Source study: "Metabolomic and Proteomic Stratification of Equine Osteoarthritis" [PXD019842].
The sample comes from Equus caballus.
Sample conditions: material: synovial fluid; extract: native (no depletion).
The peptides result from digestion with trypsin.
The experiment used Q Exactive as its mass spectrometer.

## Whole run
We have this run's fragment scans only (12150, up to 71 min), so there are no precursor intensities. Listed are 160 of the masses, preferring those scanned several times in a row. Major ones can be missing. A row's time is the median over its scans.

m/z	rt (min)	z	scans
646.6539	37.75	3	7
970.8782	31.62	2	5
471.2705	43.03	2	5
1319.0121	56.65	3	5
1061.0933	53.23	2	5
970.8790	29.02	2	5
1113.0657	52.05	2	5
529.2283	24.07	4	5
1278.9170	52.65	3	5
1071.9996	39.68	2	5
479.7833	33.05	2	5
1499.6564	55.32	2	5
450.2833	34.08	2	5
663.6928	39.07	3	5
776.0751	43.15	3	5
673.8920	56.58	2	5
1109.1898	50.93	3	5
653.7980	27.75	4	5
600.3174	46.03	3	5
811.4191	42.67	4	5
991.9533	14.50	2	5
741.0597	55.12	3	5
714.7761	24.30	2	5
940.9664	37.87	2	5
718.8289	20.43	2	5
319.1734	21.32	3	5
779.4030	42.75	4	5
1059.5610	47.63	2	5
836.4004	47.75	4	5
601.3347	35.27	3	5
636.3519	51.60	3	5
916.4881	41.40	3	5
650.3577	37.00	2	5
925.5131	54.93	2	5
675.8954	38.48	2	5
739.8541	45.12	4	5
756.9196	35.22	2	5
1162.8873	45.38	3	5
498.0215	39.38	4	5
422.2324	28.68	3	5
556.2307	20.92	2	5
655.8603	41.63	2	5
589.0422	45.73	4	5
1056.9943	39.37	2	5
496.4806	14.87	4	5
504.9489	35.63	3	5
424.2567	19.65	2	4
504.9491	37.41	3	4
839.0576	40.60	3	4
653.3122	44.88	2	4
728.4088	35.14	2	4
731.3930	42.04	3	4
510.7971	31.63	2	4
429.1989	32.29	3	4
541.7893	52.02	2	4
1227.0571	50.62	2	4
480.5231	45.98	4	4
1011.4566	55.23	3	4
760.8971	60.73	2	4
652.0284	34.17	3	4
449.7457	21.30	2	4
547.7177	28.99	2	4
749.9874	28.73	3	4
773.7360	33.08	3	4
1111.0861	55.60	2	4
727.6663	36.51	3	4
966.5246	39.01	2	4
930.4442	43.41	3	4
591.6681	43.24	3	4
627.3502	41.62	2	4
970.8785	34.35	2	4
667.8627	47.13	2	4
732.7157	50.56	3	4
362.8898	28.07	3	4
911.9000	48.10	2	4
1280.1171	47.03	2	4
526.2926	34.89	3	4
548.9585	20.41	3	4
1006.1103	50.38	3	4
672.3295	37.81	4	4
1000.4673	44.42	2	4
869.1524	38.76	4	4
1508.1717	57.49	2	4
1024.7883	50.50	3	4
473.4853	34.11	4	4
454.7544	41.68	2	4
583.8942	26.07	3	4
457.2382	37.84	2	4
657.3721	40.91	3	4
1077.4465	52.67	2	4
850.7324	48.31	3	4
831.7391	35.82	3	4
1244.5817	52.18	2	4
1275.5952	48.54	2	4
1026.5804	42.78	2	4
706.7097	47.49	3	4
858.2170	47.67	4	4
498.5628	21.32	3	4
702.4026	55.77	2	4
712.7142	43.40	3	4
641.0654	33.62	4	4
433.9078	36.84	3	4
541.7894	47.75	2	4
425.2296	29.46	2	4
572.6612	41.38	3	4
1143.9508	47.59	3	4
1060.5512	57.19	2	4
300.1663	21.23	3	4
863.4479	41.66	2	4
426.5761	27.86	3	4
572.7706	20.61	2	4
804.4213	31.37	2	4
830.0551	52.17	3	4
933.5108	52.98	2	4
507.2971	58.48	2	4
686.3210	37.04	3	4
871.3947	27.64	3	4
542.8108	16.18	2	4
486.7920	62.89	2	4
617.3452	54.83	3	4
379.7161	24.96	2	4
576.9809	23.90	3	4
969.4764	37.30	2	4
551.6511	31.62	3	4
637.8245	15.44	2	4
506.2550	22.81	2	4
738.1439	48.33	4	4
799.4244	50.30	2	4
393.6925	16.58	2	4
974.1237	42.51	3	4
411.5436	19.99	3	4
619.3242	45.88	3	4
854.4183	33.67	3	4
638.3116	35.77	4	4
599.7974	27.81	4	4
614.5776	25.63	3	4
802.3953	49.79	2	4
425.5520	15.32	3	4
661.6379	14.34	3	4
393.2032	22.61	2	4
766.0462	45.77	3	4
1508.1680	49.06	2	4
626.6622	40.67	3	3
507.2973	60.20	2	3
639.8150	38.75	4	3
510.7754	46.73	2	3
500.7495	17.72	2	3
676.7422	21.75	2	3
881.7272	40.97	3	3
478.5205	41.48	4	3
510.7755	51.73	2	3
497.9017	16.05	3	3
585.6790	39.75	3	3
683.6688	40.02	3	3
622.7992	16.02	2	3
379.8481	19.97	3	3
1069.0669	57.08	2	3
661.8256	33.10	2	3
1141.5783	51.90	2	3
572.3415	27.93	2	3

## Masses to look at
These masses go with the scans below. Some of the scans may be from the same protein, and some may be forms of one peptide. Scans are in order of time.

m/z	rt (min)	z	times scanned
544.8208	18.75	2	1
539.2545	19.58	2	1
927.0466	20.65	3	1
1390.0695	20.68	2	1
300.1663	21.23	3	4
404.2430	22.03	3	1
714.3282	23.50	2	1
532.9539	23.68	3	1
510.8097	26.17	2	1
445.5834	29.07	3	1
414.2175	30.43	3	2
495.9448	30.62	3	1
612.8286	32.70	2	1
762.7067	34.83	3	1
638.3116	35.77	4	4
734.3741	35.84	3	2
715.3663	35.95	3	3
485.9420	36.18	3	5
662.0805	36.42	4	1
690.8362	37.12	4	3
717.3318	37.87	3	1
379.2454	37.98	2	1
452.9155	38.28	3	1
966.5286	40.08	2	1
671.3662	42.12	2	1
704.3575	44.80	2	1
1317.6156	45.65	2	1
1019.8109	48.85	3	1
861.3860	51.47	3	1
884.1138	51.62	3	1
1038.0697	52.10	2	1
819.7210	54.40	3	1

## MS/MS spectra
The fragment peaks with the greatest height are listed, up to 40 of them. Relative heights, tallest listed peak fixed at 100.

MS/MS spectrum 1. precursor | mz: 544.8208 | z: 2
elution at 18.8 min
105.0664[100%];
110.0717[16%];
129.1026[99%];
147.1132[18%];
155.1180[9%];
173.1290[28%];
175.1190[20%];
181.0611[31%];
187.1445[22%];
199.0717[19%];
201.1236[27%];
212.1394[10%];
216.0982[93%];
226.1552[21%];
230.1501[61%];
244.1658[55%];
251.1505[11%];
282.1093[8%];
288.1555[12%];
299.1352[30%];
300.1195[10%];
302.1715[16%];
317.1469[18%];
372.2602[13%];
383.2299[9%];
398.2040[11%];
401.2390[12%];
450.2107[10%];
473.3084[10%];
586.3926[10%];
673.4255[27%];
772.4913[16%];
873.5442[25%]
Putative peptide: SQTVSITKPK (near certain, 99%)
Source protein: Ig-like domain-containing protein (A0A9L0SDG9)
Fragment matches: 129.1026 (y1-H2O), 147.1132 (y1), 173.1290 (int(TV-CO)), 199.0717 (b2-NH3), 201.1236 (int(TV)), 212.1394 (int(TK-H2O)), 216.0982 (b2), 226.1552 (y2-H2O), 230.1501 (int(TK)), 244.1658 (y2), 288.1555 (int(TVS)), 299.1352 (b3-H2O), 300.1195 (b3-NH3), 302.1715 (int(SIT)), 317.1469 (b3), 372.2602 (y3), 398.2040 (b4-H2O), 401.2390 (int(TVSI)), 473.3084 (y4), 586.3926 (y5), 673.4255 (y6), 772.4913 (y7), 873.5442 (y8)

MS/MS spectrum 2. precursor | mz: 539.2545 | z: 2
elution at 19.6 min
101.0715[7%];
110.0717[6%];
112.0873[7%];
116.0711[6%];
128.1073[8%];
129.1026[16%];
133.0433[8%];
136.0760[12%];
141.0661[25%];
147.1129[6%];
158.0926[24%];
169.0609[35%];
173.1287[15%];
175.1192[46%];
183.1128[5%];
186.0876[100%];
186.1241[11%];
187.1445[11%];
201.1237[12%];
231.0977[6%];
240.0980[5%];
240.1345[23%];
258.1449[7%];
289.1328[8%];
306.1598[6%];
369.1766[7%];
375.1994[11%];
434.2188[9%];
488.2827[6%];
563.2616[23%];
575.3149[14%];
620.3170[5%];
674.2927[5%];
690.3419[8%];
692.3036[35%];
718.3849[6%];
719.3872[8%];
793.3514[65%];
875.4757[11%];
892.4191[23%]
Putative peptide: ANVTEEQMR (near certain, 99%)
Source protein: Lipocalin/cytosolic fatty-acid binding domain-containing protein (LOC100050100, A0A9L0RPN5)
Fragment matches: 101.0715 (imm(Q)), 112.0873 (imm(R-NH3)), 158.0926 (a2), 169.0609 (b2-NH3), 173.1287 (int(VT-CO)), 175.1192 (y1), 183.1128 (int(VT-H2O)), 186.0876 (b2), 201.1237 (int(VT)), 231.0977 (int(TE)), 289.1328 (y2-NH3), 306.1598 (y2), 369.1766 (b4-NH3), 434.2188 (y3), 563.2616 (y4), 674.2927 (y5-H2O), 692.3036 (y5), 793.3514 (y6), 892.4191 (y7)

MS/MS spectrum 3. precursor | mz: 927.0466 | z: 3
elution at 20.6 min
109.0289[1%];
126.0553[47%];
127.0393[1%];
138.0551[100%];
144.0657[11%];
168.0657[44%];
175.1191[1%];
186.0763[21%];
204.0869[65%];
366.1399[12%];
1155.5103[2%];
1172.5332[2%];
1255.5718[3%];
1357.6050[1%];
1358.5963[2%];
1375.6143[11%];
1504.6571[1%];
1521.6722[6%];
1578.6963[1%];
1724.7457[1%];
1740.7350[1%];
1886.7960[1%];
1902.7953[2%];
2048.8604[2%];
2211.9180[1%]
Putative peptide: no reliable match

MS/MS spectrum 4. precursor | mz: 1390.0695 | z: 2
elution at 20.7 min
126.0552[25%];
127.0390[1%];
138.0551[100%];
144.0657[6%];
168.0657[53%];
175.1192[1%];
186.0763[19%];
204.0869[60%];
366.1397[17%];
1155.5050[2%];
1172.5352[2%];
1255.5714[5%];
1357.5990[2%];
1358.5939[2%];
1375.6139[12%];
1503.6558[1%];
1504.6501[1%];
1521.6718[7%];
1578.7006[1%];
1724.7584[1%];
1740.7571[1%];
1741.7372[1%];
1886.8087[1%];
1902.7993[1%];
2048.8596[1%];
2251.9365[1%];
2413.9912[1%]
Putative peptide: no peptide assigned

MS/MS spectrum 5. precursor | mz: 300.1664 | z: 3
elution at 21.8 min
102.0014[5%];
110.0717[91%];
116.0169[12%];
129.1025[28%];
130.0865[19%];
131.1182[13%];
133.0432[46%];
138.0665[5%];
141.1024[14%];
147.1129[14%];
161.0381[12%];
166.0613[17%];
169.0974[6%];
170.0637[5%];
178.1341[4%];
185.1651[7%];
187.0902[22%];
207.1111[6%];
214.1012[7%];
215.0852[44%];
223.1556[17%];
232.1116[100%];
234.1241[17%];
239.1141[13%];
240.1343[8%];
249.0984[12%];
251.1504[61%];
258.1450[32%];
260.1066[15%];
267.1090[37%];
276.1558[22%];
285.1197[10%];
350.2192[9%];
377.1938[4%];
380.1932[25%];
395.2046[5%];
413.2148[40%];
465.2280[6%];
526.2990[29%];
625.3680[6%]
Putative peptide: LC(+57.02)VLHEK (near certain, 99%)
Source protein: Albumin (ALB, P35747)
Fragment matches: 110.0717 (imm(H)), 129.1025 (y1-H2O), 130.0865 (y1-NH3), 133.0432 (imm(C(cam))), 147.1129 (y1), 207.1111 (y3^2+), 258.1450 (y2-H2O), 276.1558 (y2), 350.2192 (int(VLH)), 380.1932 (int(LHE)), 395.2046 (y3-H2O), 413.2148 (y3), 526.2990 (y4), 625.3680 (y5)

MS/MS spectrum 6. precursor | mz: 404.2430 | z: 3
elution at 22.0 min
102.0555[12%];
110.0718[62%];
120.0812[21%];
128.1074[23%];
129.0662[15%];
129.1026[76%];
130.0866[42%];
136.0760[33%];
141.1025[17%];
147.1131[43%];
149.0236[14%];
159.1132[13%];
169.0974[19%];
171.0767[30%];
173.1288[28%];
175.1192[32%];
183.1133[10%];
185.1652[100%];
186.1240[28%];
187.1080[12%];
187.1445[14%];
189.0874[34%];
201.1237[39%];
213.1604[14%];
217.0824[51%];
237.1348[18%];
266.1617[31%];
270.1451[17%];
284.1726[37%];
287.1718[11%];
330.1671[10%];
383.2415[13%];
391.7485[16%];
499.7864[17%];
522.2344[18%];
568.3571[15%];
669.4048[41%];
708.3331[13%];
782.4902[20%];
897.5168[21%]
Putative peptide: IVTDLTK(+57.02)VHK (long shot, 35%); else LVTDLTK(+57.02)VHK (long shot, 35%); else other (long shot, 30%)
I/L variants: identical fragment masses.
Source protein: Albumin (ALB, P35747), if the peptide is right
Fragment matches for the first candidate: 110.0718 (imm(H)), 129.1026 (y1-H2O), 130.0866 (y1-NH3), 147.1131 (y1), 173.1288 (int(VT-CO)), 183.1133 (int(VT-H2O)), 185.1652 (a2), 189.0874 (int(TD-CO)), 201.1237 (int(VT)), 213.1604 (b2), 217.0824 (int(TD)), 237.1348 (int(VH)), 266.1617 (y2-H2O), 284.1726 (y2), 287.1718 (int(TK(+57.02))), 330.1671 (int(TDL)), 383.2415 (y3), 391.7485 (y6^2+), 499.7864 (y8^2+), 568.3571 (y4), 669.4048 (y5), 782.4902 (y6), 897.5168 (y7)

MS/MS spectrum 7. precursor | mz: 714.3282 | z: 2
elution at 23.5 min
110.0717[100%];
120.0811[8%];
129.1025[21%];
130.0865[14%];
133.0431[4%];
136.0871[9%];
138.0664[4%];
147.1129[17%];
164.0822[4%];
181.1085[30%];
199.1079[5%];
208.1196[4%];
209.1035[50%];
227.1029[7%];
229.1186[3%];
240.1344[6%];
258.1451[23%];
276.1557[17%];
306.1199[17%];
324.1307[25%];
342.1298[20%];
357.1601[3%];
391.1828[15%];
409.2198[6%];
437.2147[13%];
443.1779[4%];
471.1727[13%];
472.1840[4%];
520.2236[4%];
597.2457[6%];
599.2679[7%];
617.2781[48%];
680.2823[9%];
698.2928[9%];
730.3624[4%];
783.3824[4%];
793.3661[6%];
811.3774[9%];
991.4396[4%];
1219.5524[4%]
Putative peptide: HADIC(+57.02)TLPEDEK (near certain, 99%)
Source protein: Albumin (ALB, P35747)
Fragment matches: 110.0717 (imm(H)), 129.1025 (y1-H2O), 130.0865 (y1-NH3), 133.0431 (imm(C(cam))), 147.1129 (y1), 181.1085 (a2), 199.1079 (int(PE-CO)), 209.1035 (b2), 227.1029 (int(PE)), 229.1186 (int(DI)), 258.1451 (y2-H2O), 276.1557 (y2), 306.1199 (b3-H2O), 324.1307 (b3), 342.1298 (int(PED)), 391.1828 (y3), 409.2198 (a4), 437.2147 (b4), 471.1727 (int(PEDE)), 520.2236 (y4), 597.2457 (b5), 599.2679 (y5-H2O), 617.2781 (y5), 680.2823 (b6-H2O), 698.2928 (b6), 730.3624 (y6), 783.3824 (a7), 793.3661 (b7-H2O), 811.3774 (b7), 991.4396 (y8), 1219.5524 (y10)

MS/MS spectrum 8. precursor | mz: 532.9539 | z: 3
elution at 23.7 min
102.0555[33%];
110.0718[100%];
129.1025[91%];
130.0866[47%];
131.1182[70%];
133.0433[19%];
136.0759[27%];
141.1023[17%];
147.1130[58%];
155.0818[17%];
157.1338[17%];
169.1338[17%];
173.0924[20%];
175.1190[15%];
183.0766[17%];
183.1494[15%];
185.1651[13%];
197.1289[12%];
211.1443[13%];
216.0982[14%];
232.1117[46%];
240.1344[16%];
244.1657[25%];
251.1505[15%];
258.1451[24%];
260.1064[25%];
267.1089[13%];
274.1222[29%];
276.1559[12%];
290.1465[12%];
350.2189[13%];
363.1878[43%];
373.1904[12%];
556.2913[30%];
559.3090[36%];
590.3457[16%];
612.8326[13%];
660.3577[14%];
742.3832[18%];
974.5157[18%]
Putative peptide: LC(+57.02)VLHEK(+57.02)TPVSEK (toss-up, 45%); else LC(+57.02)VLHE(+57.02)KTPVSEK (long shot, 25%); else other (long shot, 30%)
The peaks do not settle the modification site.
Source protein: Albumin (ALB, P35747), if the peptide is right
Fragment matches for the first candidate: 102.0555 (imm(E)), 110.0718 (imm(H)), 129.1025 (y1-H2O), 130.0866 (y1-NH3), 133.0433 (imm(C(cam))), 147.1130 (y1), 169.1338 (int(PV-CO)), 173.0924 (y3-H2O^2+), 197.1289 (int(PV)), 232.1117 (int(C(+57.02)V-CO)), 251.1505 (int(LH)), 258.1451 (y2-H2O), 260.1064 (int(C(+57.02)V)), 267.1089 (int(HE)), 274.1222 (b2), 276.1559 (y2), 350.2189 (int(VLH)), 363.1878 (y3), 373.1904 (b3), 556.2913 (y9^2+), 559.3090 (y5), 612.8326 (y10^2+), 660.3577 (y6), 742.3832 (y12^2+), 974.5157 (y8)

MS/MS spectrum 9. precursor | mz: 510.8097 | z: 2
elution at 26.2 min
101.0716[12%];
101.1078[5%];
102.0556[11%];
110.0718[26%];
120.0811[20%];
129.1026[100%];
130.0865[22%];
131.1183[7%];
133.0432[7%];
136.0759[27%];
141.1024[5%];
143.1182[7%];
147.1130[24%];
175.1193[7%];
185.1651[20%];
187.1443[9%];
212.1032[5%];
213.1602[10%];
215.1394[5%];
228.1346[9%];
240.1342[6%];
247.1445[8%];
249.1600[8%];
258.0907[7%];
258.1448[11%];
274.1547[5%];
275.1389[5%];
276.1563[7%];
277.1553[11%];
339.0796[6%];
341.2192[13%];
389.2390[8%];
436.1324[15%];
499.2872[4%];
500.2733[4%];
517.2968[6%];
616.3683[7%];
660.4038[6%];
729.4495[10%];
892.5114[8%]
Putative peptide: KYLVQLEK (near certain, 99%)
Source protein: Guanylate binding protein 1 (GBP1, F7D8W6)
Fragment matches: 101.0716 (imm(Q)), 101.1078 (a1), 102.0556 (imm(E)), 129.1026 (y1-H2O), 130.0865 (y1-NH3), 136.0759 (imm(Y)), 147.1130 (y1), 258.1448 (y2-H2O), 274.1547 (b2-H2O), 275.1389 (b2-NH3), 276.1563 (y2), 341.2192 (int(LVQ)), 389.2390 (y3), 499.2872 (y4-H2O), 500.2733 (y4-NH3), 517.2968 (y4), 616.3683 (y5), 729.4495 (y6), 892.5114 (y7)

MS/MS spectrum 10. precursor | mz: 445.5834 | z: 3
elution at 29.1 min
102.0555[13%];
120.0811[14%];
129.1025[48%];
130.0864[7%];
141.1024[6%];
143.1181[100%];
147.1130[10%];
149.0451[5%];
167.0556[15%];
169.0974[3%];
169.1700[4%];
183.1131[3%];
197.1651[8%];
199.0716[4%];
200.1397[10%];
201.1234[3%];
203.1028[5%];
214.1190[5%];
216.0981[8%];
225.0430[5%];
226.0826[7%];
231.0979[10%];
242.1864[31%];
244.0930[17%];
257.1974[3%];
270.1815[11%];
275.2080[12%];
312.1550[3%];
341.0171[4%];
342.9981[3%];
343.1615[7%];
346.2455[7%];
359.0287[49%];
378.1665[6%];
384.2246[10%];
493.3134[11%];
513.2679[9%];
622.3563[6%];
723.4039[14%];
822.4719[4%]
Putative peptide: (+57.02)-LVNEVTEFAKK (likely, 70%); else other (long shot, 30%)
Source protein: Albumin (ALB, P35747), if the peptide is right
Fragment matches: 102.0555 (imm(E)), 120.0811 (imm(F)), 129.1025 (y1-H2O), 130.0864 (y1-NH3), 143.1181 (a1), 147.1130 (y1), 183.1131 (int(VT-H2O)), 200.1397 (int(AK)), 201.1234 (int(VT)), 203.1028 (int(TE-CO)), 214.1190 (int(VN)), 216.0981 (int(NE-CO)), 226.0826 (int(NE-H2O)), 231.0979 (int(TE)), 242.1864 (a2), 244.0930 (int(NE)), 257.1974 (y2-H2O), 270.1815 (b2), 275.2080 (y2), 343.1615 (int(VNE)), 346.2455 (y3), 378.1665 (int(TEF)), 384.2246 (b3), 493.3134 (y4), 513.2679 (b4), 622.3563 (y5), 723.4039 (y6), 822.4719 (y7)

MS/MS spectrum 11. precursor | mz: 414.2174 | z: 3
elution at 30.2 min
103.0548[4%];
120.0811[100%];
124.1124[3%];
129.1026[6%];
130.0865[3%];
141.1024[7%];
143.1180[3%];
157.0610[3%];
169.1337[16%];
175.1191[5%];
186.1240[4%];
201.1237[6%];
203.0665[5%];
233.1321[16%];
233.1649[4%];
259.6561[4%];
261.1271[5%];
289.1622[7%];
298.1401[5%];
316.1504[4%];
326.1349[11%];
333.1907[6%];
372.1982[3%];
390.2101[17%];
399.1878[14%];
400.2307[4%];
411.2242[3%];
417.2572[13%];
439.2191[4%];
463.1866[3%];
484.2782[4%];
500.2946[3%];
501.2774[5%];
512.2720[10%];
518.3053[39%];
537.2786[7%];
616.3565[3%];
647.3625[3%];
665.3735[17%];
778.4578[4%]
Putative peptide: M(+15.99)LSDLFTNRK (near certain, 99%)
Source protein: Carboxylic ester hydrolase (LOC100050685, A0A9L0SFT5)
Fragment matches: 120.0811 (imm(F)), 129.1026 (y1-H2O), 130.0865 (y1-NH3), 201.1237 (int(LS)), 203.0665 (int(SD)), 233.1321 (a2), 259.6561 (y4^2+), 261.1271 (b2), 298.1401 (int(LSD-H2O)), 316.1504 (int(LSD)), 333.1907 (y5^2+), 372.1982 (int(TNR)), 399.1878 (b4-CH4SO), 400.2307 (y3-NH3), 417.2572 (y3), 463.1866 (b4), 500.2946 (y4-H2O), 501.2774 (y4-NH3), 512.2720 (b5-CH4SO), 518.3053 (y4), 647.3625 (y5-H2O), 665.3735 (y5), 778.4578 (y6)

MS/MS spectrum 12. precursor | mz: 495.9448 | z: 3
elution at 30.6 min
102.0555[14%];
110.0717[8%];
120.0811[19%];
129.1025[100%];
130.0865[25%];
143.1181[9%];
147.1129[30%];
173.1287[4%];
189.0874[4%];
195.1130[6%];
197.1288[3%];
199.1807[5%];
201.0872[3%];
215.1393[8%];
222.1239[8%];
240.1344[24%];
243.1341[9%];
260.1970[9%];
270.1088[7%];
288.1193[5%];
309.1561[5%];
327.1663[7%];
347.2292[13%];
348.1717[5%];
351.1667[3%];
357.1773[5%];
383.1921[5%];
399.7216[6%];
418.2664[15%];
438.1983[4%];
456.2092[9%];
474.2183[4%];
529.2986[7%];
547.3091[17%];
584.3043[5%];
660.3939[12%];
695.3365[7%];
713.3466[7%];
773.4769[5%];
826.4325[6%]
Putative peptide: (-17.03)-QKSEKELLEASLK (near certain, 99%)
Source protein: Carboxylic ester hydrolase (LOC100050685, A0A9L0SFT5)
Fragment matches: 102.0555 (imm(E)), 129.1025 (y1-H2O), 130.0865 (y1-NH3), 147.1129 (y1), 201.0872 (int(EA)), 215.1393 (int(EL-CO)), 222.1239 (b2-H2O), 240.1344 (b2), 243.1341 (int(EL)), 260.1970 (y2), 270.1088 (int(EAS-H2O)), 288.1193 (int(EAS)), 309.1561 (b3-H2O), 327.1663 (b3), 347.2292 (y3), 348.1717 (b6-H2O^2+), 357.1773 (b6^2+), 418.2664 (y4), 438.1983 (b4-H2O), 456.2092 (b4), 474.2183 (int(SEKE)), 529.2986 (y5-H2O), 547.3091 (y5), 584.3043 (b5), 660.3939 (y6), 695.3365 (b6-H2O), 713.3466 (b6), 773.4769 (y7), 826.4325 (b7)

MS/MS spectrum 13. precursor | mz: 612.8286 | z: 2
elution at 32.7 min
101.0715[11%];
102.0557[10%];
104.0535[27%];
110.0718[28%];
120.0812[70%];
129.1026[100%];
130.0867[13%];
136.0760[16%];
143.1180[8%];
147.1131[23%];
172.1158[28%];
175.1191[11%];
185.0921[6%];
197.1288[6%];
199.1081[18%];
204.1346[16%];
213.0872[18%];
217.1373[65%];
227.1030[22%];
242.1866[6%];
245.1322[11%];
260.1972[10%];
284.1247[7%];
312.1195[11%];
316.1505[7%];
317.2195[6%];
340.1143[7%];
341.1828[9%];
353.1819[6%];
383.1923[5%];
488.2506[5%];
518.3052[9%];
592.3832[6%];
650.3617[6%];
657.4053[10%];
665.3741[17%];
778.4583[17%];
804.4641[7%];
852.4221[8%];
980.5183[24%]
Against scan 11, the neutral mass is about 15.99 Da lighter. Recurring here: scan 11's y4, y5 and y6. Moved by the same mass: that scan's b2 to 245.1322.
Putative peptide: MLSDLFTNRK (near certain, 99%)
Source protein: Carboxylic ester hydrolase (LOC100050685, A0A9L0SFT5)
Fragment matches: 104.0535 (imm(M)), 120.0812 (imm(F)), 129.1026 (y1-H2O), 130.0867 (y1-NH3), 147.1131 (y1), 217.1373 (a2), 245.1322 (b2), 316.1505 (int(LSD)), 518.3052 (y4), 665.3741 (y5), 778.4583 (y6), 980.5183 (y8)

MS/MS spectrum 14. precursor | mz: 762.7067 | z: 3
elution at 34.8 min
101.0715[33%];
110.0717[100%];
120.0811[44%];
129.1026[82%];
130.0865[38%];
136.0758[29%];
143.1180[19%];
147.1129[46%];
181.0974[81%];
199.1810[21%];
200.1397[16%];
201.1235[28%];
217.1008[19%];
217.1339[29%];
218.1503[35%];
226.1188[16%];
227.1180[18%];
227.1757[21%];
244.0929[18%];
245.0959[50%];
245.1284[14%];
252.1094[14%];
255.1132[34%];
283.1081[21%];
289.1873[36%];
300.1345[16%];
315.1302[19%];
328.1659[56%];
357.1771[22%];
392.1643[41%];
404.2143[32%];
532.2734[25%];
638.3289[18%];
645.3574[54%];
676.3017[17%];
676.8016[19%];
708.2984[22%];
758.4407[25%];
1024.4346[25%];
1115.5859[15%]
Putative peptide: M(+15.99)PFPVNHGTSSEDLLLQDAAK (near certain, 99%)
Source protein: a variant or close relative of Ubiquitin carboxyl-terminal hydrolase isozyme L1 (UCHL1, Q9GM50)
Fragment matches: 101.0715 (imm(Q)), 110.0717 (imm(H)), 120.0811 (imm(F)), 129.1026 (y1-H2O), 130.0865 (y1-NH3), 147.1129 (y1), 181.0974 (b2-CH4SO), 199.1810 (int(LL-CO)), 200.1397 (y2-H2O), 201.1235 (y2-NH3), 217.1008 (a2), 217.1339 (int(PF-CO)), 218.1503 (y2), 227.1757 (int(LL)), 244.0929 (int(QD)), 245.0959 (b2), 245.1284 (int(PF)), 252.1094 (int(NH)), 289.1873 (y3), 315.1302 (int(QDA)), 328.1659 (b3-CH4SO), 357.1771 (int(LQD)), 392.1643 (b3), 404.2143 (y4), 532.2734 (y5), 638.3289 (b6-CH4SO), 645.3574 (y6), 708.2984 (b13^2+), 758.4407 (y7), 1115.5859 (y10)

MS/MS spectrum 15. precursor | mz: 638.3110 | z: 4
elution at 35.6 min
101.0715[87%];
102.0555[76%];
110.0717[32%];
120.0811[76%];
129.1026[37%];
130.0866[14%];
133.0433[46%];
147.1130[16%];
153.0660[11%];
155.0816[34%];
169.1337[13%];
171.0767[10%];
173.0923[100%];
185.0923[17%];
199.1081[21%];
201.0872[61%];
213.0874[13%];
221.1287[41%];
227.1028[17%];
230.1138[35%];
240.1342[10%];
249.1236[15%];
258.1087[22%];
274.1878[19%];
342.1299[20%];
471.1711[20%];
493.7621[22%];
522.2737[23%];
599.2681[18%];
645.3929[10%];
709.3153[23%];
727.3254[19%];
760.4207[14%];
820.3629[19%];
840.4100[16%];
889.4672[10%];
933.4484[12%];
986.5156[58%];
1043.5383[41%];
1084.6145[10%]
Putative peptide: unassigned

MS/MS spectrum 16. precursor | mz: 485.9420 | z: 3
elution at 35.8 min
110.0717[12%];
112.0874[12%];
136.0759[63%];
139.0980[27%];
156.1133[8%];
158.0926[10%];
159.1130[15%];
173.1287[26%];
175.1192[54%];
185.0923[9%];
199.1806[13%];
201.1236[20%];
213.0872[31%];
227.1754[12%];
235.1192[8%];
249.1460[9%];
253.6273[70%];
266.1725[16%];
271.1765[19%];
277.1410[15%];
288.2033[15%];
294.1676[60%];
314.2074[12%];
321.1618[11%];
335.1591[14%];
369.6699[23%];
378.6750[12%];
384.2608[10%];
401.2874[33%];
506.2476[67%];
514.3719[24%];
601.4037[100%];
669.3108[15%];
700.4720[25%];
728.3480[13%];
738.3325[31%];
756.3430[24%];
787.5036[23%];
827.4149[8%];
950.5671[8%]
Putative peptide: RHPDYSVSLLLR (near certain, 99%)
Source protein: Albumin (ALB, P35747)
Fragment matches: 110.0717 (imm(H)), 112.0874 (imm(R-NH3)), 136.0759 (imm(Y)), 158.0926 (y1-NH3), 173.1287 (int(SL-CO)), 175.1192 (y1), 185.0923 (int(PD-CO)), 199.1806 (int(LL-CO)), 201.1236 (int(SL)), 213.0872 (int(PD)), 227.1754 (int(LL)), 235.1192 (int(HP)), 253.6273 (b4^2+), 266.1725 (a2), 271.1765 (y2-NH3), 277.1410 (b2-NH3), 288.2033 (y2), 294.1676 (b2), 314.2074 (int(SLL)), 335.1591 (b5^2+), 369.6699 (b6-H2O^2+), 378.6750 (b6^2+), 384.2608 (y3-NH3), 401.2874 (y3), 506.2476 (b4), 514.3719 (y4), 601.4037 (y5), 669.3108 (b5), 700.4720 (y6), 728.3480 (a6), 738.3325 (b6-H2O), 756.3430 (b6), 787.5036 (y7), 950.5671 (y8)

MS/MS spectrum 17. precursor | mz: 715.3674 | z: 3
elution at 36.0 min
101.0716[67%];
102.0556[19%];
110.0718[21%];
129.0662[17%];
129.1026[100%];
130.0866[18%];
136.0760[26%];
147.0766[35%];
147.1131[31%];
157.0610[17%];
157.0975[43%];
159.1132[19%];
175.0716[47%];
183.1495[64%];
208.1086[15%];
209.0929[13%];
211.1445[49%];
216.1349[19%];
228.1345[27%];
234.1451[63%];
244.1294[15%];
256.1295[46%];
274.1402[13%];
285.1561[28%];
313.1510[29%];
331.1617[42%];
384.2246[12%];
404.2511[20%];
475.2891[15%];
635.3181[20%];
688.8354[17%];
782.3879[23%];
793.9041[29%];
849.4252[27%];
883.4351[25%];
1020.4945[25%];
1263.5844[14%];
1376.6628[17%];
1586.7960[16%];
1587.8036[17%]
Putative peptide: SSVGVQPILNEHTFC(+57.02)AGLSK (near certain, 99%)
Source protein: Haptoglobin (LOC100067869, F6XWM5)
Fragment matches: 101.0716 (imm(Q)), 102.0556 (imm(E)), 110.0718 (imm(H)), 129.0662 (int(AG)), 129.1026 (y1-H2O), 130.0866 (y1-NH3), 147.0766 (a2), 147.1131 (y1), 157.0610 (b2-H2O), 157.0975 (int(VG)), 175.0716 (b2), 183.1495 (int(PI-CO)), 211.1445 (int(PI)), 216.1349 (y2-H2O), 228.1345 (int(VQ)), 234.1451 (y2), 244.1294 (int(SVG)), 256.1295 (b3-H2O), 274.1402 (b3), 285.1561 (int(GVQ)), 313.1510 (b4-H2O), 331.1617 (b4), 384.2246 (int(VGVQ)), 404.2511 (y4), 475.2891 (y5), 635.3181 (y6), 688.8354 (y12^2+), 782.3879 (y7), 793.9041 (y14^2+), 849.4252 (y15-NH3^2+), 883.4351 (y8), 1020.4945 (y9), 1263.5844 (y11), 1376.6628 (y12), 1586.7960 (y14), 1587.8036 (y14 isotope)

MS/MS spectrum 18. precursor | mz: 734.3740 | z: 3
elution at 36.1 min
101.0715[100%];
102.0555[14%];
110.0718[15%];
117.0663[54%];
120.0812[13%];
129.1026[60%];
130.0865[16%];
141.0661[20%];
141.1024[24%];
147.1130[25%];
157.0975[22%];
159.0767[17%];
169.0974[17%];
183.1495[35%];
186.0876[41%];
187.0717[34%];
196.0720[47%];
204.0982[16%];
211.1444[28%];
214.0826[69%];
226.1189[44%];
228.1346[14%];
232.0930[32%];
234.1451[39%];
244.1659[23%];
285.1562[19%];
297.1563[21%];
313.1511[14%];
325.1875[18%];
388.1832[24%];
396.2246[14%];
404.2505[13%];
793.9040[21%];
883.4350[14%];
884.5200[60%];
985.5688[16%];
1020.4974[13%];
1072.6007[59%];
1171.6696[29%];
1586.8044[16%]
Putative peptide: (+57.02)-SSVGVQPILNEHTFC(+57.02)AGLSK (toss-up, 40%); else other (toss-up, 60%)
Source protein: Haptoglobin (LOC100067869, F6XWM5), if the peptide is right
Fragment matches: 101.0715 (imm(Q)), 102.0555 (imm(E)), 110.0718 (imm(H)), 117.0663 (a1), 120.0812 (imm(F)), 129.1026 (y1-H2O), 130.0865 (y1-NH3), 147.1130 (y1), 204.0982 (a2), 214.0826 (b2-H2O), 232.0930 (b2), 234.1451 (y2), 285.1562 (int(GVQ)), 313.1511 (b3-H2O), 325.1875 (int(VQP)), 388.1832 (b4), 404.2505 (y4), 793.9040 (y14^2+), 883.4350 (y8), 1020.4974 (y9), 1586.8044 (y14)

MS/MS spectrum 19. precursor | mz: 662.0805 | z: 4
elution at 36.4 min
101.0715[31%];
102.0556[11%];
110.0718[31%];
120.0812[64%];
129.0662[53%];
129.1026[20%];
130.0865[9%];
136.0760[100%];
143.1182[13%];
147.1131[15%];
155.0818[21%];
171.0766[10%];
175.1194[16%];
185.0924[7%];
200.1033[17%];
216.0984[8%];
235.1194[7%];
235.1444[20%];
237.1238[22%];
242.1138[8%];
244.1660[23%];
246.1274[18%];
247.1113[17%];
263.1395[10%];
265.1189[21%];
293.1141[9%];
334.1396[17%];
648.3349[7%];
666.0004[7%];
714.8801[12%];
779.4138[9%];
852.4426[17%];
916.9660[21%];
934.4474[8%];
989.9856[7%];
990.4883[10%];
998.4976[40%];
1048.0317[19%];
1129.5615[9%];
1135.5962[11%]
Putative peptide: AGASTYVYEFQHRPSFSSVMRPK (near certain, 99%)
Source protein: Carboxylic ester hydrolase (LOC100050685, A0A9L0SFT5)
Fragment matches: 101.0715 (a2), 102.0556 (imm(E)), 110.0718 (imm(H)), 120.0812 (imm(F)), 129.0662 (b2), 129.1026 (y1-H2O), 130.0865 (y1-NH3), 136.0760 (imm(Y)), 147.1131 (y1), 185.0924 (int(PS)), 200.1033 (b3), 216.0984 (int(GAS)), 235.1444 (int(YV-CO)), 237.1238 (int(TY-CO)), 244.1660 (y2), 263.1395 (int(YV)), 265.1189 (int(TY)), 293.1141 (int(YE)), 666.0004 (y16^3+), 714.8801 (y12^2+), 852.4426 (y14^2+), 916.9660 (y15^2+), 989.9856 (y16-NH3^2+), 990.4883 (y16-NH3^2+ isotope), 998.4976 (y16^2+), 1048.0317 (y17^2+), 1129.5615 (y18^2+), 1135.5962 (y10)

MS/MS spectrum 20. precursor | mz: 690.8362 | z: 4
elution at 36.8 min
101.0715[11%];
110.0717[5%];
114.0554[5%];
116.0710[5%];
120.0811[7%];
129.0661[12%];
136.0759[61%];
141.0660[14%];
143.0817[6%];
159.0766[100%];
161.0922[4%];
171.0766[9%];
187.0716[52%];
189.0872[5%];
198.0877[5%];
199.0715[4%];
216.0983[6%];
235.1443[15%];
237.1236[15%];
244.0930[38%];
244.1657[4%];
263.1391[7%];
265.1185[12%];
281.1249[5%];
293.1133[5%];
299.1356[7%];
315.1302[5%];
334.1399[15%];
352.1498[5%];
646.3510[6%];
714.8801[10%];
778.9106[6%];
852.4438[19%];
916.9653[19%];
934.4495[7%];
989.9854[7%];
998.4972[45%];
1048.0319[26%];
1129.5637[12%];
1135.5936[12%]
Compared with scan 19, this peptide measures about 115.02 Da heavier. Shared peaks include scan 19's y2, y10, y12^2+, y14^2+, y15^2+, y16^2+, y17^2+ and y18^2+. Shifted by that mass: scan 19's b2 to 244.0930 (b3 here), b3 to 315.1302 (b4 here).
Putative peptide: DAGASTYVYEFQHRPSFSSVMRPK (near certain, 99%)
Source protein: Carboxylic ester hydrolase (LOC100050685, A0A9L0SFT5)
Fragment matches: 101.0715 (imm(Q)), 110.0717 (imm(H)), 120.0811 (imm(F)), 129.0661 (int(AG)), 136.0759 (imm(Y)), 159.0766 (a2), 161.0922 (int(ST-CO)), 171.0766 (int(ST-H2O)), 187.0716 (b2), 189.0872 (int(ST)), 216.0983 (a3), 235.1443 (int(YV-CO)), 237.1236 (int(TY-CO)), 244.0930 (b3), 244.1657 (y2), 263.1391 (int(YV)), 265.1185 (int(TY)), 293.1133 (int(YE)), 315.1302 (b4), 334.1399 (int(STY-H2O)), 352.1498 (int(STY)), 646.3510 (y11^2+), 714.8801 (y12^2+), 778.9106 (y13^2+), 852.4438 (y14^2+), 916.9653 (y15^2+), 989.9854 (y16-NH3^2+), 998.4972 (y16^2+), 1048.0319 (y17^2+), 1129.5637 (y18^2+), 1135.5936 (y10)

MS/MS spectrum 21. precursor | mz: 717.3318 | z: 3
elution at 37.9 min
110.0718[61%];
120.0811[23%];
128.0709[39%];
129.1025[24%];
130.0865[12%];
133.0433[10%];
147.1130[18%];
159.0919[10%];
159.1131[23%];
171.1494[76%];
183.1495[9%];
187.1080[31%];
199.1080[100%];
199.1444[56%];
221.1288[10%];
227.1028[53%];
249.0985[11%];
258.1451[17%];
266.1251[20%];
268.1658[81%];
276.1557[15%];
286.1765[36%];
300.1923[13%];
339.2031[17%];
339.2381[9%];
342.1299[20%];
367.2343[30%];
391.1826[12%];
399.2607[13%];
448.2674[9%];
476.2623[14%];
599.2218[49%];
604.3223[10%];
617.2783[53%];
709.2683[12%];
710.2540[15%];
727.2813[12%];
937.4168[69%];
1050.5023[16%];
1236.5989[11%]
Putative peptide: (+26.02)-AETFTFHADIC(+57.02)TLPEDEK (toss-up, 40%); else other (toss-up, 60%)
Source protein: Albumin (ALB, P35747), if the peptide is right
Fragment matches: 110.0718 (imm(H)), 120.0811 (imm(F)), 129.1025 (y1-H2O), 130.0865 (y1-NH3), 133.0433 (imm(C(cam))), 147.1130 (y1), 199.1080 (a2), 227.1028 (b2), 258.1451 (y2-H2O), 276.1557 (y2), 342.1299 (int(PED)), 391.1826 (y3), 617.2783 (y5)

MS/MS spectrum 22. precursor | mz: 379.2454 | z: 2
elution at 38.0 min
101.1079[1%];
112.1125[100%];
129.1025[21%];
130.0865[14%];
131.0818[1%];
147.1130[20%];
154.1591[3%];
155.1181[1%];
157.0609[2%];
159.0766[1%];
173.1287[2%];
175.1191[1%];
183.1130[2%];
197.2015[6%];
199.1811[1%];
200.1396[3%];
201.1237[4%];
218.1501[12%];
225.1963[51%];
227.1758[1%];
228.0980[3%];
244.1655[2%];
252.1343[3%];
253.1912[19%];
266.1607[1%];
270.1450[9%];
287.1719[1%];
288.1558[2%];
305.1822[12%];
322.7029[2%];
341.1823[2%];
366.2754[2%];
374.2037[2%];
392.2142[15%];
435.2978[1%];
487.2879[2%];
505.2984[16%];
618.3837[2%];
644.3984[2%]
Putative peptide: (+26.02)-ILLSSAK (very likely, 85%); else other (long shot, 15%)
Source protein: Albumin (ALB, P35747)
Fragment matches: 101.1079 (imm(K)), 112.1125 (a1), 129.1025 (y1-H2O), 130.0865 (y1-NH3), 131.0818 (int(SA-CO)), 147.1130 (y1), 159.0766 (int(SA)), 199.1811 (int(LL-CO)), 200.1396 (y2-H2O), 201.1237 (y2-NH3), 218.1501 (y2), 225.1963 (a2), 227.1758 (int(LL)), 253.1912 (b2), 287.1719 (y3-H2O), 288.1558 (y3-NH3), 305.1822 (y3), 366.2754 (b3), 374.2037 (y4-H2O), 392.2142 (y4), 435.2978 (b4-H2O), 487.2879 (y5-H2O), 505.2984 (y5), 618.3837 (y6)

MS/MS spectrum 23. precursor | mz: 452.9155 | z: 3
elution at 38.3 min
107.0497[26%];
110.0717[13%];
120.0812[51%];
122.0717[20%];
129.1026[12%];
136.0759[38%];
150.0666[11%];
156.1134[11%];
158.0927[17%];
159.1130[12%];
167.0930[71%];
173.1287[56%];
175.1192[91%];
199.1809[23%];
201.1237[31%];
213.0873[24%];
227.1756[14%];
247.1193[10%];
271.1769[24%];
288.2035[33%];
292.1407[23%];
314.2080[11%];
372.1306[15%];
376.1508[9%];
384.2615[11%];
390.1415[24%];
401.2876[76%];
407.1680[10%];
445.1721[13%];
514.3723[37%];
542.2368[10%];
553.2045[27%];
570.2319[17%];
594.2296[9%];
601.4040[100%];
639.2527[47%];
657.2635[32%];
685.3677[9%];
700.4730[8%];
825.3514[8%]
Against scan 16, this peptide measures about 99.08 Da lighter. The peaks in common include scan 16's y1, y2, y3, y4, y5 and y6. Shifted by that mass: scan 16's b4 to 407.1680 (b3 here), b5 to 570.2319 (b4 here), b6 to 657.2635 (b5 here).
Putative peptide: H(+57.02)PDYSVSLLLR (toss-up, 50%); else (+57.02)-HPDYSVSLLLR (long shot, 20%); else other (long shot, 30%)
The peaks do not settle the modification site.
Source protein: Albumin (ALB, P35747), if the peptide is right
Fragment matches for the first candidate: 110.0717 (imm(H)), 136.0759 (imm(Y)), 158.0927 (y1-NH3), 167.0930 (a1), 173.1287 (int(SL-CO)), 175.1192 (y1), 199.1809 (int(LL-CO)), 201.1237 (int(SL)), 213.0873 (int(PD)), 227.1756 (int(LL)), 271.1769 (y2-NH3), 288.2035 (y2), 292.1407 (b2), 314.2080 (int(SLL)), 376.1508 (int(PDY)), 384.2615 (y3-NH3), 401.2876 (y3), 407.1680 (b3), 514.3723 (y4), 542.2368 (a4), 570.2319 (b4), 601.4040 (y5), 639.2527 (b5-H2O), 657.2635 (b5), 700.4730 (y6), 825.3514 (b7-H2O)

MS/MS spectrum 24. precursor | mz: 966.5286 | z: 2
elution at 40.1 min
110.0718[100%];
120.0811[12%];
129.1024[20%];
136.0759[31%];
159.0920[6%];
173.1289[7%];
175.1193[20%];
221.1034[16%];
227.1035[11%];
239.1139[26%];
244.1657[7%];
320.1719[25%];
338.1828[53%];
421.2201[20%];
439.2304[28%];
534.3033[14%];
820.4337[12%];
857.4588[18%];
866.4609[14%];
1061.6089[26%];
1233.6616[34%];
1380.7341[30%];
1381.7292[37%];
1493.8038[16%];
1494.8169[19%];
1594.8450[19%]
Putative peptide: SLHTLFGDKLC(+57.02)TVATLR (near certain, 99%)
Source protein: Albumin (ALB, P35747)
Fragment matches: 110.0718 (imm(H)), 120.0811 (imm(F)), 173.1289 (a2), 175.1193 (y1), 221.1034 (int(HT-H2O)), 239.1139 (int(HT)), 320.1719 (b3-H2O), 338.1828 (b3), 421.2201 (b4-H2O), 439.2304 (b4), 534.3033 (b5-H2O), 820.4337 (y7), 857.4588 (y15-H2O^2+), 866.4609 (y15^2+), 1061.6089 (y9), 1233.6616 (y11), 1380.7341 (y12), 1381.7292 (y12 isotope), 1493.8038 (y13), 1494.8169 (y13 isotope), 1594.8450 (y14)

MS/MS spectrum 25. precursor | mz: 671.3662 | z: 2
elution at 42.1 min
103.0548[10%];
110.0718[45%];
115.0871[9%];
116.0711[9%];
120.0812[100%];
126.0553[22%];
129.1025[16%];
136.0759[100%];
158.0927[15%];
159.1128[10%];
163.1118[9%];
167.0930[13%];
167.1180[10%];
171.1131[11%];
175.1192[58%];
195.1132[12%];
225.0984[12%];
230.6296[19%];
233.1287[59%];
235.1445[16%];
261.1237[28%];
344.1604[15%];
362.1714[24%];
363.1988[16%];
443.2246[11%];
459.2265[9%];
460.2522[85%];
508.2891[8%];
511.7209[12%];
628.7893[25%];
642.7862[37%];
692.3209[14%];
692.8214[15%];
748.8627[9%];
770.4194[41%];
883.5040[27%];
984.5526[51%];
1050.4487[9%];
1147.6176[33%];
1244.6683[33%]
Putative peptide: PPYTIVYFSVR (near certain, 99%)
Source protein: Glutathione S-transferase (LOC100053249, F6VSN2)
Fragment matches: 120.0812 (imm(F)), 136.0759 (imm(Y)), 158.0927 (y1-NH3), 167.1180 (a2), 175.1192 (y1), 195.1132 (b2), 233.1287 (int(PY-CO)), 261.1237 (int(PY)), 344.1604 (int(PYT-H2O)), 362.1714 (int(PYT)), 459.2265 (b4), 508.2891 (y4), 770.4194 (y6), 883.5040 (y7), 984.5526 (y8), 1147.6176 (y9), 1244.6683 (y10)

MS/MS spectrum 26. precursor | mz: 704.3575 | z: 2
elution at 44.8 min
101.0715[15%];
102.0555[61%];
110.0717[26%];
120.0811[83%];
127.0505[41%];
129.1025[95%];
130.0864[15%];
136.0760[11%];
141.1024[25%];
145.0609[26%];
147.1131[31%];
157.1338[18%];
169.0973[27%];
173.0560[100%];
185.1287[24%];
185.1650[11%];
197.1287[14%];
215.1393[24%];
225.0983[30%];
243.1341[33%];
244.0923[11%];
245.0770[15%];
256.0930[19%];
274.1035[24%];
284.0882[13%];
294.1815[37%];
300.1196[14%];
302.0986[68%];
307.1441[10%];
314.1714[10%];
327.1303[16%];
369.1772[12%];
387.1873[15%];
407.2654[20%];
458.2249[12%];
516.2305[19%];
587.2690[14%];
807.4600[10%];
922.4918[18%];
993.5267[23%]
Putative peptide: GDELADSALEIFK (near certain, 99%)
Source protein: Transforming growth factor-beta-induced protein ig-h3 (TGFBI, F6UMQ4)
Fragment matches: 102.0555 (imm(E)), 120.0811 (imm(F)), 129.1025 (y1-H2O), 130.0864 (y1-NH3), 145.0609 (a2), 147.1131 (y1), 157.1338 (int(LA-CO)), 173.0560 (b2), 185.1287 (int(LA)), 215.1393 (int(EL-CO)), 243.1341 (int(EL)), 245.0770 (int(DE)), 274.1035 (a3), 284.0882 (b3-H2O), 294.1815 (y2), 302.0986 (b3), 314.1714 (int(ELA)), 387.1873 (int(LADS)), 407.2654 (y3), 807.4600 (y7), 922.4918 (y8), 993.5267 (y9)

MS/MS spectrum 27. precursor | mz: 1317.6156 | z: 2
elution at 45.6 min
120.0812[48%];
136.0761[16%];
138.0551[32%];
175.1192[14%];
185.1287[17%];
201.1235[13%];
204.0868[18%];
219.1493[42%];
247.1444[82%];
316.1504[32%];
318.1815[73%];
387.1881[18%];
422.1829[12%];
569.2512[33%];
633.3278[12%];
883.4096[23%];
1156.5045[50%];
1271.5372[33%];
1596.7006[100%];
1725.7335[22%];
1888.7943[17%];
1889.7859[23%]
Putative peptide: FVAISDLYEPIDDGSESQVFC(+57.02)SR (near certain, 99%)
Source protein: a variant or close relative of Rab GDP dissociation inhibitor (GDI2, A0A9L0TG45)
Fragment matches: 120.0812 (imm(F)), 136.0761 (imm(Y)), 175.1192 (y1), 185.1287 (int(AI)), 201.1235 (int(IS)), 219.1493 (a2), 247.1444 (b2), 316.1504 (int(ISD)), 318.1815 (b3), 387.1881 (int(AISD)), 422.1829 (y3), 569.2512 (y4), 633.3278 (b6), 883.4096 (y7), 1156.5045 (y10), 1271.5372 (y11), 1596.7006 (y14), 1725.7335 (y15), 1888.7943 (y16), 1889.7859 (y16 isotope)

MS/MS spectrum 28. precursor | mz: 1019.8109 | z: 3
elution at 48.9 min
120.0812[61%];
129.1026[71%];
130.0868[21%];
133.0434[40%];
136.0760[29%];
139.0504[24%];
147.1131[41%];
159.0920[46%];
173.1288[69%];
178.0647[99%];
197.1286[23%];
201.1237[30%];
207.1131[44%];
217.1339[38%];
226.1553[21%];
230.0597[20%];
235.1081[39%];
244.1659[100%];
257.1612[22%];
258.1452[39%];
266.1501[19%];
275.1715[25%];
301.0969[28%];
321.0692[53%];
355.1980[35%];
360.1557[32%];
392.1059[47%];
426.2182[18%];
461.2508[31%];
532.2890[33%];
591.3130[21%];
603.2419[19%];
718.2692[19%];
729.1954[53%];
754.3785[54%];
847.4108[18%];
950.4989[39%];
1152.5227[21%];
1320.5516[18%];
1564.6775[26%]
Putative peptide: SFIKDYPVVSIEDPFDQDDWEAWQK (near certain, 99%)
Source protein: phosphopyruvate hydratase (ENO1, A0A3Q2IEM4)
Fragment matches: 120.0812 (imm(F)), 129.1026 (y1-H2O), 130.0868 (y1-NH3), 136.0760 (imm(Y)), 147.1131 (y1), 159.0920 (imm(W)), 173.1288 (int(SI-CO)), 197.1286 (int(PV)), 201.1237 (int(SI)), 207.1131 (a2), 235.1081 (b2), 257.1612 (y2-H2O), 258.1452 (y2-NH3), 275.1715 (y2), 360.1557 (int(DPF)), 426.2182 (b7^2+), 461.2508 (y3), 532.2890 (y4), 591.3130 (b5), 603.2419 (int(PFDQD)), 718.2692 (int(PFDQDD)), 754.3785 (b6), 847.4108 (y6), 950.4989 (b8), 1152.5227 (y19^2+), 1320.5516 (y10), 1564.6775 (y12)

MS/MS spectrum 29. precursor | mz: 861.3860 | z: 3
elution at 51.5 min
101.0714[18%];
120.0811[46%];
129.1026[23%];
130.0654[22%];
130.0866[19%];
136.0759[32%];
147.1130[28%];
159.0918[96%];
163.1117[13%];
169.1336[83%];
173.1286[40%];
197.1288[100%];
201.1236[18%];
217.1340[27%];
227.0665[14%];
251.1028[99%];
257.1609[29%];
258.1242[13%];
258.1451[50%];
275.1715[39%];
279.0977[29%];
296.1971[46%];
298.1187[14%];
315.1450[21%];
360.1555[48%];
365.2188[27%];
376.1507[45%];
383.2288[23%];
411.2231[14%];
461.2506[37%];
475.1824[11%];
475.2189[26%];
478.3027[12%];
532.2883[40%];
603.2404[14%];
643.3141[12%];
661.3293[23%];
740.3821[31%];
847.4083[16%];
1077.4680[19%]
Against scan 28, this peptide measures about 475.27 Da lighter. Recurring here: that scan's y1, y2, y3, y4 and y6. Moved by the same mass: that scan's b6 to 279.0977 (b2 here), b8 to 475.2189 (b4 here).
Putative peptide: DYPVVSIEDPFDQDDWEAWQK (near certain, 99%)
Source protein: phosphopyruvate hydratase (ENO1, A0A3Q2IEM4)
Fragment matches: 101.0714 (imm(Q)), 120.0811 (imm(F)), 129.1026 (y1-H2O), 130.0866 (y1-NH3), 136.0759 (imm(Y)), 147.1130 (y1), 159.0918 (imm(W)), 169.1336 (int(PV-CO)), 173.1286 (int(SI-CO)), 197.1288 (int(PV)), 201.1236 (int(SI)), 251.1028 (a2), 257.1609 (y2-H2O), 258.1242 (int(AW)), 258.1451 (y2-NH3), 275.1715 (y2), 279.0977 (b2), 296.1971 (int(PVV)), 315.1450 (int(WQ)), 360.1555 (int(DPF)), 376.1507 (b3), 383.2288 (int(PVVS)), 461.2506 (y3), 475.1824 (int(DPFD)), 475.2189 (b4), 532.2883 (y4), 603.2404 (int(PFDQD)), 643.3141 (b6-H2O), 847.4083 (y6), 1077.4680 (y8)

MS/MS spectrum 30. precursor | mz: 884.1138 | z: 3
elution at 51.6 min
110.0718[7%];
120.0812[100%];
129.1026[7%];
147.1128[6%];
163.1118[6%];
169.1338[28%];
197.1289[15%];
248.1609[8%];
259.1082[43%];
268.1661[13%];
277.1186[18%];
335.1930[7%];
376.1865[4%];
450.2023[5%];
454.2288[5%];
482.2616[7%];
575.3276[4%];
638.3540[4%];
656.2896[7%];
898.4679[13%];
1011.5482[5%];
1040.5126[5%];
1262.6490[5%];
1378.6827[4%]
Putative peptide: (+42.01)-SFVPVAADSDFPIHNLPYGVFSTK (very likely, 90%)
Source protein: Fumarylacetoacetase (FAH, A0A9L0TDU3)
Fragment matches: 110.0718 (imm(H)), 120.0812 (imm(F)), 129.1026 (y1-H2O), 147.1128 (y1), 169.1338 (int(VP-CO)), 197.1289 (int(VP)), 248.1609 (y2), 259.1082 (b2-H2O), 268.1661 (int(PVA)), 277.1186 (b2), 335.1930 (y3), 376.1865 (b3), 454.2288 (int(PVAAD)), 482.2616 (y4), 575.3276 (int(PIHNL)), 638.3540 (y6), 898.4679 (y8), 1011.5482 (y9), 1262.6490 (y11)

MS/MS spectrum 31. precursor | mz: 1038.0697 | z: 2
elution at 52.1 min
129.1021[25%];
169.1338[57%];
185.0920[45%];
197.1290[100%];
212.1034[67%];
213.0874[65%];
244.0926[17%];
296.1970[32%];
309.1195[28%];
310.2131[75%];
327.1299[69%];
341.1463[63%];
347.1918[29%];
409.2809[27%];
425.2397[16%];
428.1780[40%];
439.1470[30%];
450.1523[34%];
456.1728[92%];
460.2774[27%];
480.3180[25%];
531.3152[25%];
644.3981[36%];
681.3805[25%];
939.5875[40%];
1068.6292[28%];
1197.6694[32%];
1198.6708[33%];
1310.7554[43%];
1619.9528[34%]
Putative peptide: DPNEPVLLEEPVVLALAEK (near certain, 99%)
Source protein: Aldo-keto reductase family 1 member A1 (AKR1A1, K9K2L1)
Fragment matches: 129.1021 (y1-H2O), 169.1338 (int(PV-CO)), 185.0920 (a2), 197.1290 (int(PV)), 212.1034 (int(PN)), 213.0874 (b2), 244.0926 (int(NE)), 296.1970 (int(PVV)), 309.1195 (b3-H2O), 310.2131 (int(PVL)), 327.1299 (b3), 341.1463 (int(PNE)), 347.1918 (y3), 409.2809 (int(PVVL)), 425.2397 (int(EPVV)), 428.1780 (a4), 439.1470 (b4-NH3), 456.1728 (b4), 460.2774 (y4), 480.3180 (int(PVVLA)), 531.3152 (y5), 644.3981 (y6), 681.3805 (int(PVLLEE)), 939.5875 (y9), 1068.6292 (y10), 1197.6694 (y11), 1198.6708 (y11 isotope), 1310.7554 (y12), 1619.9528 (y15)

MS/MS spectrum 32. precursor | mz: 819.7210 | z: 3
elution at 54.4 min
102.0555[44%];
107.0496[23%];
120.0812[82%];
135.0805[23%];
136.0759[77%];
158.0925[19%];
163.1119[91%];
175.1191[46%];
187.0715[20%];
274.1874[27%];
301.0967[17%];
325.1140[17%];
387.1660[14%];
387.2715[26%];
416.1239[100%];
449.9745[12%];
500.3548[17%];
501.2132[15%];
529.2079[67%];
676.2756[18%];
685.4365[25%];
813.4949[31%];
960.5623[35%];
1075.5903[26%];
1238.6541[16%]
Putative peptide: (+26.02)-NC(+57.02)DLFEEVGEYDFQNALIVR (very likely, 90%)
Source protein: Albumin (ALB, P35747)
Fragment matches: 102.0555 (imm(E)), 120.0812 (imm(F)), 136.0759 (imm(Y)), 158.0925 (y1-NH3), 175.1191 (y1), 187.0715 (int(GE)), 274.1874 (y2), 301.0967 (b2), 387.2715 (y3), 416.1239 (b3), 500.3548 (y4), 501.2132 (a4), 529.2079 (b4), 676.2756 (b5), 685.4365 (y6), 813.4949 (y7), 960.5623 (y8), 1075.5903 (y9), 1238.6541 (y10)

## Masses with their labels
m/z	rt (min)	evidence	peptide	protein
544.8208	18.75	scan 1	SQTVSITKPK	Ig-like domain-containing protein (A0A9L0SDG9)
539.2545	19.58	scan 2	ANVTEEQMR	Lipocalin/cytosolic fatty-acid binding domain-containing protein (A0A9L0RPN5)
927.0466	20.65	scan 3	not assigned	-
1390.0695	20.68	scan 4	not assigned	-
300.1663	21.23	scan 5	LC(+57.02)VLHEK	ALB
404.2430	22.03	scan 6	IVTDLTK(+57.02)VHK (only a guess)	ALB, if the peptide is right
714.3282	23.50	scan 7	HADIC(+57.02)TLPEDEK	ALB
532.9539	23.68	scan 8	LC(+57.02)VLHEK(+57.02)TPVSEK (only a guess)	ALB, if the peptide is right
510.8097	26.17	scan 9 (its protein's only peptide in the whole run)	KYLVQLEK	GBP1 (rests on one peptide)
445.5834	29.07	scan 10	(+57.02)-LVNEVTEFAKK (uncertain)	ALB, if the peptide is right
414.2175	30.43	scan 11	M(+15.99)LSDLFTNRK	Carboxylic ester hydrolase (A0A9L0SFT5)
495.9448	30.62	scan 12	(-17.03)-QKSEKELLEASLK	Carboxylic ester hydrolase (A0A9L0SFT5)
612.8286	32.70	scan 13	MLSDLFTNRK	Carboxylic ester hydrolase (A0A9L0SFT5)
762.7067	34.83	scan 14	M(+15.99)PFPVNHGTSSEDLLLQDAAK	a variant or close relative of UCHL1
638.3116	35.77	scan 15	not assigned	-
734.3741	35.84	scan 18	(+57.02)-SSVGVQPILNEHTFC(+57.02)AGLSK (only a guess)	Haptoglobin (F6XWM5), if the peptide is right
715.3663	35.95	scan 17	SSVGVQPILNEHTFC(+57.02)AGLSK	Haptoglobin (F6XWM5)
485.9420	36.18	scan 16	RHPDYSVSLLLR	ALB
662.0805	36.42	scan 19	AGASTYVYEFQHRPSFSSVMRPK	Carboxylic ester hydrolase (A0A9L0SFT5)
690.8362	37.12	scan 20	DAGASTYVYEFQHRPSFSSVMRPK	Carboxylic ester hydrolase (A0A9L0SFT5)
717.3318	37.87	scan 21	(+26.02)-AETFTFHADIC(+57.02)TLPEDEK (only a guess)	ALB, if the peptide is right
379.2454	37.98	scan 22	(+26.02)-ILLSSAK	ALB
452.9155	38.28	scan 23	H(+57.02)PDYSVSLLLR (uncertain)	ALB, if the peptide is right
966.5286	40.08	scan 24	SLHTLFGDKLC(+57.02)TVATLR	ALB
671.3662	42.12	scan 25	PPYTIVYFSVR	Glutathione S-transferase (F6VSN2)
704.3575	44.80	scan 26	GDELADSALEIFK	TGFBI
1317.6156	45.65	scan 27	FVAISDLYEPIDDGSESQVFC(+57.02)SR	a variant or close relative of GDI2
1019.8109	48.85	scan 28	SFIKDYPVVSIEDPFDQDDWEAWQK	ENO1
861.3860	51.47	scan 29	DYPVVSIEDPFDQDDWEAWQK	ENO1
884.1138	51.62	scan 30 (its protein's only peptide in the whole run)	(+42.01)-SFVPVAADSDFPIHNLPYGVFSTK	FAH (rests on one peptide)
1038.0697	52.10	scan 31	DPNEPVLLEEPVVLALAEK	AKR1A1
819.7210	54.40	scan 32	(+26.02)-NC(+57.02)DLFEEVGEYDFQNALIVR	ALB

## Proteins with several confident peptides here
- Scans 5, 7, 16, 22, 24 and 32: 6 peptides of Albumin (ALB, P35747). These scans cover residues 89-105, 212-218, 360-371, 414-433, 483-489 and 533-544 of its 607 residues. Scans 6, 8, 10, 21 and 23 may belong here too.
- Scans 11, 12, 13, 19 and 20: 4 peptides of Carboxylic ester hydrolase (LOC100050685, A0A9L0SFT5). These scans cover residues 97-106, 288-300 and 425-448 of its 550 residues.
- Scans 28 and 29: 2 peptides of phosphopyruvate hydratase (ENO1, A0A3Q2IEM4). These scans cover residues 405-429 of its 557 residues.